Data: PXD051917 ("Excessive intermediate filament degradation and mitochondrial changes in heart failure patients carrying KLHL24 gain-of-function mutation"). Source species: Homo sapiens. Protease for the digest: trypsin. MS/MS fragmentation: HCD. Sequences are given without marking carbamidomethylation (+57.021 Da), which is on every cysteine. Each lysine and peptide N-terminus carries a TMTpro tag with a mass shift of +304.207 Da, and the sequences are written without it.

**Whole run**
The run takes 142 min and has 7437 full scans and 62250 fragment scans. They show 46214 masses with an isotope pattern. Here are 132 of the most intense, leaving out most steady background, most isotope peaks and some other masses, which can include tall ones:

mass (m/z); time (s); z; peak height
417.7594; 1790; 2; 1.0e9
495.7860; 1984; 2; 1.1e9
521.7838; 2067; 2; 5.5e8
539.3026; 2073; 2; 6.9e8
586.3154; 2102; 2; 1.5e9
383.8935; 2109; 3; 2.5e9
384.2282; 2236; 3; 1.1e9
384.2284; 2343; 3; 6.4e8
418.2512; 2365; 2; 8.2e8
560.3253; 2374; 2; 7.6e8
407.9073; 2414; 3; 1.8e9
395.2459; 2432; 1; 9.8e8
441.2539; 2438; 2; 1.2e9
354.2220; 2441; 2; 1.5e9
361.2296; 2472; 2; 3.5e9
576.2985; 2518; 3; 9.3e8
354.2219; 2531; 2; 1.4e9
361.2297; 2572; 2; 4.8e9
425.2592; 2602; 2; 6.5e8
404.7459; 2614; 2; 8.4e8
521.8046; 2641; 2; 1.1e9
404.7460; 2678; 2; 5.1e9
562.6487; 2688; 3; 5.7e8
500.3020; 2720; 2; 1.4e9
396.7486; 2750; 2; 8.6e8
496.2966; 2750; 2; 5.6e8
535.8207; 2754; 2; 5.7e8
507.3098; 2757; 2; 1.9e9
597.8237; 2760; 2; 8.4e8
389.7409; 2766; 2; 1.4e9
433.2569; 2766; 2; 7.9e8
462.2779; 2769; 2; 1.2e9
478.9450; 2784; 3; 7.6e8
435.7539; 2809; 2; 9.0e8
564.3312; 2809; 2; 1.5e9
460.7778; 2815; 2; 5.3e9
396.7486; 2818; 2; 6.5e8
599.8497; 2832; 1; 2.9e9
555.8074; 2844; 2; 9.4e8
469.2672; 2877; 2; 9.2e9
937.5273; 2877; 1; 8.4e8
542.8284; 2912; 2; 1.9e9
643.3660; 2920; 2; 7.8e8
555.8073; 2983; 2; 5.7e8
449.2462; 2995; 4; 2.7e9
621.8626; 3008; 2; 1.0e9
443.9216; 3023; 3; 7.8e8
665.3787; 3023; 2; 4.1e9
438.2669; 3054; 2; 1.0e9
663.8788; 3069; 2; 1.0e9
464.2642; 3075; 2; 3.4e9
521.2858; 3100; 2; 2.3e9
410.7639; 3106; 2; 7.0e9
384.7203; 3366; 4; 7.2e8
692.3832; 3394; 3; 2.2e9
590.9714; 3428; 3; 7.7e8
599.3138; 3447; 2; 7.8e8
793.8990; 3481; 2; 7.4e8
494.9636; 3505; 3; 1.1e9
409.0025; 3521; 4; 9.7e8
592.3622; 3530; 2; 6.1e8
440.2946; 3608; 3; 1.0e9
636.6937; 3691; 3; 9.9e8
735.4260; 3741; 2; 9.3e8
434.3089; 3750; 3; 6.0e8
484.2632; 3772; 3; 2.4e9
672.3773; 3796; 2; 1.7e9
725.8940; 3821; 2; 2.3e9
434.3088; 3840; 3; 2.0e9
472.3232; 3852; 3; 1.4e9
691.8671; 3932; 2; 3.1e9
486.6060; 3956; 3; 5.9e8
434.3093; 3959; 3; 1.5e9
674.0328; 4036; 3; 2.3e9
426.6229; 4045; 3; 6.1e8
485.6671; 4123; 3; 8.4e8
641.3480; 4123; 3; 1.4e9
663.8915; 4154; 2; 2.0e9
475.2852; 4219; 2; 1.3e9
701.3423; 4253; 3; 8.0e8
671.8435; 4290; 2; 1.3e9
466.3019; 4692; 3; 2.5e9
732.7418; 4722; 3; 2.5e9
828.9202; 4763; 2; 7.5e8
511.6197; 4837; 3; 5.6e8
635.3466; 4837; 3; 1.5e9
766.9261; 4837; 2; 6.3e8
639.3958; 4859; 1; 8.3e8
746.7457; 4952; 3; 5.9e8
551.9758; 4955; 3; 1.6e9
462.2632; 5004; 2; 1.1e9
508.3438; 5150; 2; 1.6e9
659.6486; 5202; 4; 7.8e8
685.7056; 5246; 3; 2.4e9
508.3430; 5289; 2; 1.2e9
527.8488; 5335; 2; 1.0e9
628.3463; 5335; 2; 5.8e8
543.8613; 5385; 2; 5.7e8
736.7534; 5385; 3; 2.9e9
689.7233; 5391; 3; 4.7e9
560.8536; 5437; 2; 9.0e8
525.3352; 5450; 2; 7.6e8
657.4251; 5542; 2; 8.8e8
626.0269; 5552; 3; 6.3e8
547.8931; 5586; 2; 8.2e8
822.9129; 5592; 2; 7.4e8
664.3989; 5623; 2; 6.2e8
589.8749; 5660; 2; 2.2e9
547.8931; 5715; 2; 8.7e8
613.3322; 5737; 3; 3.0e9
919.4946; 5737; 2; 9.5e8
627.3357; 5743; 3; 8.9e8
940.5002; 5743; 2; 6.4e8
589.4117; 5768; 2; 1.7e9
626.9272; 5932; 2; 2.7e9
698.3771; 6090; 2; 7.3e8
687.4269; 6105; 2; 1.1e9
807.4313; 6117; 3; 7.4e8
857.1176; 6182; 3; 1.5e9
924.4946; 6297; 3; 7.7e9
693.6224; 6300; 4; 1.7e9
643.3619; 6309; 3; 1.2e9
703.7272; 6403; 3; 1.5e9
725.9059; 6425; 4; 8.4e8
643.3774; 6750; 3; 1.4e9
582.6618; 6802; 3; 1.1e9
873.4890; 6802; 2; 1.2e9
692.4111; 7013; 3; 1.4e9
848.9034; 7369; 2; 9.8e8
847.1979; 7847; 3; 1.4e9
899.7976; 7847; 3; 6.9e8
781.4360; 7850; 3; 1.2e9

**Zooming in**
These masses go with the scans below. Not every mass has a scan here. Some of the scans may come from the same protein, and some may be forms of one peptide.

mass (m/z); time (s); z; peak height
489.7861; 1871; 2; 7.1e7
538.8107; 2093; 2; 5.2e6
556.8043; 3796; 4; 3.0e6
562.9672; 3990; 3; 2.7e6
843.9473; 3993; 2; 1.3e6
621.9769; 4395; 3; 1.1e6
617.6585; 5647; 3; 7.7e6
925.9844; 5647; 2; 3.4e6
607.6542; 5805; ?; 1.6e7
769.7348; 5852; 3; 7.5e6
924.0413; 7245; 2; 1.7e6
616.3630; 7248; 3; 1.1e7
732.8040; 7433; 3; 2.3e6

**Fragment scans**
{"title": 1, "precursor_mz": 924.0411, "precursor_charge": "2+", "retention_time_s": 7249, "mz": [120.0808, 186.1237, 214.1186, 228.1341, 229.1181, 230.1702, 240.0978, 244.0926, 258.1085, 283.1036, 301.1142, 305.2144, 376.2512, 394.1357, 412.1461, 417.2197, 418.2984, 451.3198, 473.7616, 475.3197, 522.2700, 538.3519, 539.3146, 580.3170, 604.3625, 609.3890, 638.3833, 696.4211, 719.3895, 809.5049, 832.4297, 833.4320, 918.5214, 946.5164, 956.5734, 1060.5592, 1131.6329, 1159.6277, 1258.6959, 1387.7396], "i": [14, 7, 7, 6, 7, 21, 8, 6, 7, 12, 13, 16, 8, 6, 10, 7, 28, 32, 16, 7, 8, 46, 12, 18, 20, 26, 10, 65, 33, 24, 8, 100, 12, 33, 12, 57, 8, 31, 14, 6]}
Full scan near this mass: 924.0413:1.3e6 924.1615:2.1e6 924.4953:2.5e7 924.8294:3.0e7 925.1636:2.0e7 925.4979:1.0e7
Annotation: 451.3198 is y1+ +K, 376.2512 is b1+ +A, 539.3146 is b2+ +Y, 638.3833 is b3+ +V, 120.0808 is immonium F, 305.2144 is whole tag
Call: AYVPALQMAFK
ID confidence: 90%
Protein: DNA-dependent protein kinase catalytic subunit (PRKDC, P78527)
Another precursor seems to contribute: LGEDNINVVEGNEQFISASK/3 at m/z 924.50, with 475.3197 is b2+, 538.3519 is y2+, 604.3625 is b3+, 609.3890 is y3+, 696.4211 is y4+, 719.3895 is b4+, 809.5049 is y5+, 833.4320 is b5+, 946.5164 is b6+, 956.5734 is y6+, 1060.5592 is b7+, 1159.6277 is b8+, 1258.6959 is b9+, 1387.7396 is b10+

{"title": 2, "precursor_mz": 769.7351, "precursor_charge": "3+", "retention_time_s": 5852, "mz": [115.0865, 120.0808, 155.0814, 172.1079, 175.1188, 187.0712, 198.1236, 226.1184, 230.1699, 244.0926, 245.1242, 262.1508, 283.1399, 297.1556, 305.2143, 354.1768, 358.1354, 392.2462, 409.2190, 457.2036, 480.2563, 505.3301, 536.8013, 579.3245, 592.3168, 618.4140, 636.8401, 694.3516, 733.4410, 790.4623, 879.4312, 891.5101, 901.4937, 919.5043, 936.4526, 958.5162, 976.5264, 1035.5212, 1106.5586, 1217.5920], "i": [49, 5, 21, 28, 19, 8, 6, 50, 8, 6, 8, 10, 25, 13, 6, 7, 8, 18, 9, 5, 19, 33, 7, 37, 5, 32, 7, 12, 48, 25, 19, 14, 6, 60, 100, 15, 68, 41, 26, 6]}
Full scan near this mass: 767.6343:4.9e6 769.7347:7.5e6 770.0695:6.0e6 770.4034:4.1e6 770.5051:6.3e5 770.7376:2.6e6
Annotation: 175.1188 is y1+ +R, 262.1508 is y2+ +S, 409.2190 is y3+ +F, 480.2563 is y4+ +A, 579.3245 is y5+ +V, 694.3516 is y6+ +D, 879.4312 is y8+ +GQ, 936.4526 is y9+ +G, 1035.5212 is y10+ +V, 1106.5586 is y11+ +A, 392.2462 is b1+ +S, 505.3301 is b2+ +L, 618.4140 is b3+ +L, 733.4410 is b4+ +D, 790.4623 is b5+ +G, 919.5043 is b6+ +E, 976.5264 is b7+ +G, 245.1242 is y2-NH3+, 1217.5920 is y12-NH3+, 901.4937 is b6-H2O+, 958.5162 is b7-H2O+, 891.5101 is a6+, 155.0814 is internal GP, 187.0712 is internal GE, 198.1236 is internal PQ-CO, 226.1184 is internal PQ, 244.0926 is internal QD, 283.1399 is internal GPQ, 297.1556 is internal PQA, 354.1768 is internal GPQA, 358.1354 is internal GGQD, 120.0808 is immonium F, 305.2143 is whole tag
Call: SLLDGEGPQAVGGQDVAFSR
ID confidence: 99%
Protein: SH3 and PX domain-containing protein 2B (SH3PXD2B, A1X283)

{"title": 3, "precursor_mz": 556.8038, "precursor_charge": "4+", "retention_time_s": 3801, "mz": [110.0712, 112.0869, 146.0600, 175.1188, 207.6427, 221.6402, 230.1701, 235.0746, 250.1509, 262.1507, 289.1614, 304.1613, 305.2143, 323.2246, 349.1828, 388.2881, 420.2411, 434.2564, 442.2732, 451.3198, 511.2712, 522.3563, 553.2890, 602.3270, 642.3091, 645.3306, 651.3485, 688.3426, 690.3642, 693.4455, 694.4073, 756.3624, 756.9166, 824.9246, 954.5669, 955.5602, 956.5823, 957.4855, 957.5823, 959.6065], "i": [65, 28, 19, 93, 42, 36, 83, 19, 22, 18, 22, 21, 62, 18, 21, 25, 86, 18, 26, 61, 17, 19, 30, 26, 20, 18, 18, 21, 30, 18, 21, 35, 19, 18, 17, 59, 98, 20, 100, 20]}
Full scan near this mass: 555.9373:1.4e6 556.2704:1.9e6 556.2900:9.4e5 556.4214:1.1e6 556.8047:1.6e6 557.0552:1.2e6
Annotation: 451.3198 is y1+ +K, 522.3563 is y2+ +A, 694.4073 is y4+ +GD, 602.3270 is y14+++, 420.2411 is b1+ +D, 553.2890 is b7-NH3++, 651.3485 is b9-NH3++, 112.0869 is immonium R-NH3, 305.2143 is whole tag
Call: DGRFEGRPVPDGDAK
ID confidence: 90%
Protein: SH3 and PX domain-containing protein 2B (SH3PXD2B, A1X283)

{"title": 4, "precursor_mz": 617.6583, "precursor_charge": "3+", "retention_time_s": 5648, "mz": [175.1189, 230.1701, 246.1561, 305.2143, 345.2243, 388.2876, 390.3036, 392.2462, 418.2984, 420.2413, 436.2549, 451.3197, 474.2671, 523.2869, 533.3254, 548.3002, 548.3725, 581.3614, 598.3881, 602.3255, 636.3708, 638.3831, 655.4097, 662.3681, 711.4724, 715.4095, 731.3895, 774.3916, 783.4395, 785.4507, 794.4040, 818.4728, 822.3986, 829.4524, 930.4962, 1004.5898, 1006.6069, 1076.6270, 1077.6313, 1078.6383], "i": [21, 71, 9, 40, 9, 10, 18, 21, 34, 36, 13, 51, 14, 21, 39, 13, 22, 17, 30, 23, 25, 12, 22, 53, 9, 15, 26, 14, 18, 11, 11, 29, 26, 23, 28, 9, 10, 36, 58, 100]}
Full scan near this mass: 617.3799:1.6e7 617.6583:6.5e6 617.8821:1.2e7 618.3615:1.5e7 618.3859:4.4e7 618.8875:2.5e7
Annotation: 175.1189 is y1+ +R, 246.1561 is y2+ +A, 345.2243 is y3+ +V, 474.2671 is y4+ +E, 602.3255 is y5+ +Q, 715.4095 is y6+ +L, 829.4524 is y7+ +N, 930.4962 is y8+ +T, 420.2413 is b1+ +D, 533.3254 is b2+ +L, 662.3681 is b3+ +E, 822.3986 is b4+ +C, 392.2462 is a1+, 794.4040 is a4+, 305.2143 is whole tag
Call: DLECVTNLQEVAR
ID confidence: 99%
Protein: Lysosomal protective protein (CTSA, P10619)

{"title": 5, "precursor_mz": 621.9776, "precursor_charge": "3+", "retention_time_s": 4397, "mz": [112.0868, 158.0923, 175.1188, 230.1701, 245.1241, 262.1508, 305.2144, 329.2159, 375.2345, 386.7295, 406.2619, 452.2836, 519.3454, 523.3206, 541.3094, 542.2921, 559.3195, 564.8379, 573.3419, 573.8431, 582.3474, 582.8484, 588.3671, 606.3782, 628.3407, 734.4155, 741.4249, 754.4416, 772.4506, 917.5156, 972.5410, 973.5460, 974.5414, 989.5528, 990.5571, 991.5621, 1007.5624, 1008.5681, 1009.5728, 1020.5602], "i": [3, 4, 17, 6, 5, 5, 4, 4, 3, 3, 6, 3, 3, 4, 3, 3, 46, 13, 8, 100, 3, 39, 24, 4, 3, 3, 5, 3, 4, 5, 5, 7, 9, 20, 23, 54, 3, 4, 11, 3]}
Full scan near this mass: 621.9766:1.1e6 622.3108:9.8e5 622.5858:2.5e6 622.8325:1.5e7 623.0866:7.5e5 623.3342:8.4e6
Annotation: 175.1188 is y1+ +R, 452.2836 is b1+ +F, 523.3206 is b2+ +A, 734.4155 is b5+ +PGG, 158.0923 is y1-NH3+, 112.0868 is immonium R-NH3, 305.2144 is whole tag
Call: FAPGGVGDSGPGEEQR
ID confidence: 90%
Protein: Sestrin-2 (SESN2, P58004)

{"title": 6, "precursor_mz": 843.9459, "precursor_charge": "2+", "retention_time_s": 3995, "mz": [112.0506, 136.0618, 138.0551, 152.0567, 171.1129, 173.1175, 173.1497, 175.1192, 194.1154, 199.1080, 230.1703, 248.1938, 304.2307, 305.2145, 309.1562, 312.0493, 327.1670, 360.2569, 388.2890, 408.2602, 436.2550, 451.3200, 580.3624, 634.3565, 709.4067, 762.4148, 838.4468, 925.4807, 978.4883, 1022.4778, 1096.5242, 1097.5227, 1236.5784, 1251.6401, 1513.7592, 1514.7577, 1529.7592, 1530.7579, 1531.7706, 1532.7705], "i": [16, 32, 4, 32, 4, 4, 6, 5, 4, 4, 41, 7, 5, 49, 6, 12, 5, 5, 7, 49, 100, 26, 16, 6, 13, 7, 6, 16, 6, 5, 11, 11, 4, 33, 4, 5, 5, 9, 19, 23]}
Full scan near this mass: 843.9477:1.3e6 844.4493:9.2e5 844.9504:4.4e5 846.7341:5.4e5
Annotation: 451.3200 is y1+ +K, 580.3624 is y2+ +E, 709.4067 is y3+ +E, 838.4468 is y4+ +E, 925.4807 is y5+ +S, 1251.6401 is y8+ +PTQ, 436.2550 is b1+ +M, 634.3565 is b3+ +PT, 762.4148 is b4+ +Q, 978.4883 is b6+ +SE, 1236.5784 is b8+ +EE, 408.2602 is a1+, 171.1129 is internal PT-CO, 199.1080 is internal PT, 309.1562 is internal PTQ-H2O, 327.1670 is internal PTQ, 305.2145 is whole tag
Call: MPTQSEEEK
ID confidence: 99%
Protein: Metastasis-associated protein MTA3 (MTA3, Q9BTC8)

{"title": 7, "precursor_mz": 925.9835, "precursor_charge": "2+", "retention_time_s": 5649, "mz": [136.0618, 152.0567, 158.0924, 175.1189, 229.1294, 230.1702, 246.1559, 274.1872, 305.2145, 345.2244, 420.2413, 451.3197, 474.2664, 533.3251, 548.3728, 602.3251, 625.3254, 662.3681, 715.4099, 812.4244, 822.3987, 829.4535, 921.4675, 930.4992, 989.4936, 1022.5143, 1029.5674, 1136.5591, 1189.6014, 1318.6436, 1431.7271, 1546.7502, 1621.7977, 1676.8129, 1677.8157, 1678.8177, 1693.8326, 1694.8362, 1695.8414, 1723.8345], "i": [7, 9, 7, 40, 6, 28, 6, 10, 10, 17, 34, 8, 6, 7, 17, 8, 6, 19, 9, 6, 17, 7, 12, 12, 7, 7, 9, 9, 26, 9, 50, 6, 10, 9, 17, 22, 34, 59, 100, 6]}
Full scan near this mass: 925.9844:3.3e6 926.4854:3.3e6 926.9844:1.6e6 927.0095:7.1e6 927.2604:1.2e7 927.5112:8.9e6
The same neutral mass as scan 4, at another charge and at about the same time. The peaks in common include scan 4's y1+, y2+, y3+, y4+, y5+, y6+, y7+ and y8+.
Annotation: 175.1189 is y1+ +R, 246.1559 is y2+ +A, 345.2244 is y3+ +V, 474.2664 is y4+ +E, 602.3251 is y5+ +Q, 715.4099 is y6+ +L, 829.4535 is y7+ +N, 930.4992 is y8+ +T, 1029.5674 is y9+ +V, 1189.6014 is y10+ +C, 1318.6436 is y11+ +E, 1431.7271 is y12+ +L, 420.2413 is b1+ +D, 533.3251 is b2+ +L, 662.3681 is b3+ +E, 822.3987 is b4+ +C, 921.4675 is b5+ +V, 1022.5143 is b6+ +T, 1136.5591 is b7+ +N, 158.0924 is y1-NH3+, 229.1294 is y2-NH3+, 812.4244 is y7-NH3+, 305.2145 is whole tag
Call: DLECVTNLQEVAR
ID confidence: 99%
Protein: Lysosomal protective protein (CTSA, P10619)

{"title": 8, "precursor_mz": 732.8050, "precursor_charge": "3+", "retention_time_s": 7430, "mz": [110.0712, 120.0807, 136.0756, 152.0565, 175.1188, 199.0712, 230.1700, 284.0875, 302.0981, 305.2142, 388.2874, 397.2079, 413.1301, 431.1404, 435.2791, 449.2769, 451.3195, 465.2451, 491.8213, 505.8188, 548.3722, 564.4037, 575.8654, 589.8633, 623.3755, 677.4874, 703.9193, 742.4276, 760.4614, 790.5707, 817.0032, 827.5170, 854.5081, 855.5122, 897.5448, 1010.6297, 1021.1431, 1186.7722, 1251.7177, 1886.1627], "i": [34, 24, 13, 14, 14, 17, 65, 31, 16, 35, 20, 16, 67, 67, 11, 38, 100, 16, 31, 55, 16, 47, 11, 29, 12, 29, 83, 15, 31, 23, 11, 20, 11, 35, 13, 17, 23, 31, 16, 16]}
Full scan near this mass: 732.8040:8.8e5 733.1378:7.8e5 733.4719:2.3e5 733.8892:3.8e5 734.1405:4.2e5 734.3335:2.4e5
Annotation: 451.3195 is y1+ +K, 564.4037 is y2+ +I, 677.4874 is y3+ +L, 790.5707 is y4+ +L, 1186.7722 is y8+, 465.2451 is b1+ +C, 897.5448 is b2+ +K, 449.2769 is b2++, 1010.6297 is b3+ +I, 505.8188 is b3++, 589.8633 is b5++ +PA, 703.9193 is b7++ +LD, 760.4614 is b8++ +L, 817.0032 is b9++ +L, 397.2079 is internal PALD, 623.3755 is internal PALDLL, 305.2142 is whole tag
Call: CKIPALDLLIK
ID confidence: 99%
Protein: DNA-dependent protein kinase catalytic subunit (PRKDC, P78527)

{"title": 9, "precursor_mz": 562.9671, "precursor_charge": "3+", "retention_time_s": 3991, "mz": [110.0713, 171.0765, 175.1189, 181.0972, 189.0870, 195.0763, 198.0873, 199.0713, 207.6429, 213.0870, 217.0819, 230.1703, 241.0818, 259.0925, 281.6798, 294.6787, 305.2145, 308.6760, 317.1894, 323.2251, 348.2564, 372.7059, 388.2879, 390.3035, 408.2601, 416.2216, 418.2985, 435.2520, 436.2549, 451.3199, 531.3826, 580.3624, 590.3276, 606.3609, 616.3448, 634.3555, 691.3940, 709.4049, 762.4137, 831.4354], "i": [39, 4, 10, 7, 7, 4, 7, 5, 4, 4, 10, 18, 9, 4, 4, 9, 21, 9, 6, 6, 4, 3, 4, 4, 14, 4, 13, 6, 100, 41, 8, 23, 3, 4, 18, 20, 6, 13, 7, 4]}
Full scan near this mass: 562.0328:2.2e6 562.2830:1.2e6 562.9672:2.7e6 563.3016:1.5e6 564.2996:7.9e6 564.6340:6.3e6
Same neutral mass as scan 6, in a different charge state and at about the same time. Recurring here: that scan's b1+, b3+, b4+, y1+, y2+ and y3+.
Annotation: 451.3199 is y1+ +K, 580.3624 is y2+ +E, 709.4049 is y3+ +E, 436.2549 is b1+ +M, 634.3555 is b3+ +PT, 762.4137 is b4+ +Q, 281.6798 is y2-H2O++, 691.3940 is y3-H2O+, 616.3448 is b3-H2O+, 831.4354 is b5-H2O+, 408.2601 is a1+, 606.3609 is a3+, 189.0870 is internal SE-CO, 199.0713 is internal SE-H2O, 217.0819 is internal SE, 241.0818 is internal EE-H2O, 259.0925 is internal EE, 305.2145 is whole tag
Call: MPTQSEEEK
ID confidence: 99%
Protein: Metastasis-associated protein MTA3 (MTA3, Q9BTC8)

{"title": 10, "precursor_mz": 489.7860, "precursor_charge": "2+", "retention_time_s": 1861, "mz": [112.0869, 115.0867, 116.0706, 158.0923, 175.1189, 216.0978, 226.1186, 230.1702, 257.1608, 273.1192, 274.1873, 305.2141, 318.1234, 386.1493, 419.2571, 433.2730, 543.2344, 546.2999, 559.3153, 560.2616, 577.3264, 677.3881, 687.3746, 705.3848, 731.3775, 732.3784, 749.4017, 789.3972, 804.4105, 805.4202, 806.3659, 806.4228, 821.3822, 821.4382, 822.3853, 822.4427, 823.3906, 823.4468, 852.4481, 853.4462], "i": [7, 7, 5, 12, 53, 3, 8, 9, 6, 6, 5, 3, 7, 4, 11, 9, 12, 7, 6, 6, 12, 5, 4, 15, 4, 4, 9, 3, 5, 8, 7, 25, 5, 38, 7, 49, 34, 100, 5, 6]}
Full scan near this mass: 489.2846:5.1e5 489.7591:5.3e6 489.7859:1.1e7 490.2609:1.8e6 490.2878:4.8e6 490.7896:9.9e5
Annotation: 175.1189 is y1+ +R, 274.1873 is y2+ +V, 546.2999 is y6+, 433.2730 is b2+ +AG, 577.3264 is b4+ +SG, 705.3848 is b6+ +AG, 158.0923 is y1-NH3+, 257.1608 is y2-NH3+, 559.3153 is b4-H2O+, 687.3746 is b6-H2O+, 677.3881 is a6+, 216.0978 is internal SGA, 273.1192 is internal GSGA, 112.0869 is immonium R-NH3, 305.2141 is whole tag
Call: AGSGAGVR
ID confidence: 65%
Protein: DNA-dependent protein kinase catalytic subunit (PRKDC, P78527), if the peptide is right

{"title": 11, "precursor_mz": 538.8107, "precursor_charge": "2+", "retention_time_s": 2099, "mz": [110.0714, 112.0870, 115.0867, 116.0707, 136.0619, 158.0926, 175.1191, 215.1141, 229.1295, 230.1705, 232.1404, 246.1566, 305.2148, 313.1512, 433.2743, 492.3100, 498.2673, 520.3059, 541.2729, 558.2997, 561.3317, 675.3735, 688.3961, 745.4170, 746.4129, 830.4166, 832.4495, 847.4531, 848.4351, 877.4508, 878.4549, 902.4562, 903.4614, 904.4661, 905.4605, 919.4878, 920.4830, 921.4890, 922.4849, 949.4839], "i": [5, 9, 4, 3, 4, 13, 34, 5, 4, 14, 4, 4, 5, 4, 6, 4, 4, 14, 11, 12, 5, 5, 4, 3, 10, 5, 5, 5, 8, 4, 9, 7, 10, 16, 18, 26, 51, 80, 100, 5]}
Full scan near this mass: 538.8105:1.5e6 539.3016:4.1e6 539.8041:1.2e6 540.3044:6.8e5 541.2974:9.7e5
Annotation: 175.1191 is y1+ +R, 232.1404 is y2+ +G, 433.2743 is b1+ +Q, 561.3317 is b2+ +Q, 675.3735 is b3+ +N, 746.4129 is b4+ +A, 158.0926 is y1-NH3+, 215.1141 is y2-NH3+, 112.0870 is immonium R-NH3, 305.2148 is whole tag
Call: QQNAVGR
ID confidence: 99%
Protein: SH3 and PX domain-containing protein 2B (SH3PXD2B, A1X283)
Another precursor seems to contribute: GGTPAGSAR/2 at m/z 539.30, with 246.1566 is y2+, 520.3059 is b3+, 558.2997 is y6+, 688.3961 is b5+, 745.4170 is b6+, 832.4495 is b7+

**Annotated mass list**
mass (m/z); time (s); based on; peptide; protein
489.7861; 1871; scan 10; AGSGAGVR (uncertain); PRKDC, if the peptide is right
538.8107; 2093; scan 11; QQNAVGR; SH3PXD2B
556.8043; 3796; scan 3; DGRFEGRPVPDGDAK; SH3PXD2B
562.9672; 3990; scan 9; MPTQSEEEK; MTA3
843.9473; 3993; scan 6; MPTQSEEEK; MTA3
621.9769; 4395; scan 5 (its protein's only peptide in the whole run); FAPGGVGDSGPGEEQR; SESN2 (rests on one peptide)
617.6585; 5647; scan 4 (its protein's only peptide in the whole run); DLECVTNLQEVAR; CTSA (rests on one peptide)
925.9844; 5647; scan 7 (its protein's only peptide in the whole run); DLECVTNLQEVAR; CTSA (rests on one peptide)
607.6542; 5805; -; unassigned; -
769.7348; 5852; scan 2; SLLDGEGPQAVGGQDVAFSR; SH3PXD2B
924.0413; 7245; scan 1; AYVPALQMAFK; PRKDC
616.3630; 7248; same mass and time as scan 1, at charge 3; AYVPALQMAFK; PRKDC
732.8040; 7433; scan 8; CKIPALDLLIK; PRKDC

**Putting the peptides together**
- Scans 1 and 8: 2 peptides of DNA-dependent protein kinase catalytic subunit (PRKDC, P78527). These scans cover residues 123-133 and 747-757 of its 4128 residues. Scan 10 may belong here too.
- Scans 2, 3 and 11: 3 peptides of SH3 and PX domain-containing protein 2B (SH3PXD2B, A1X283). These scans cover residues 306-312, 322-336 and 679-698 of its 911 residues.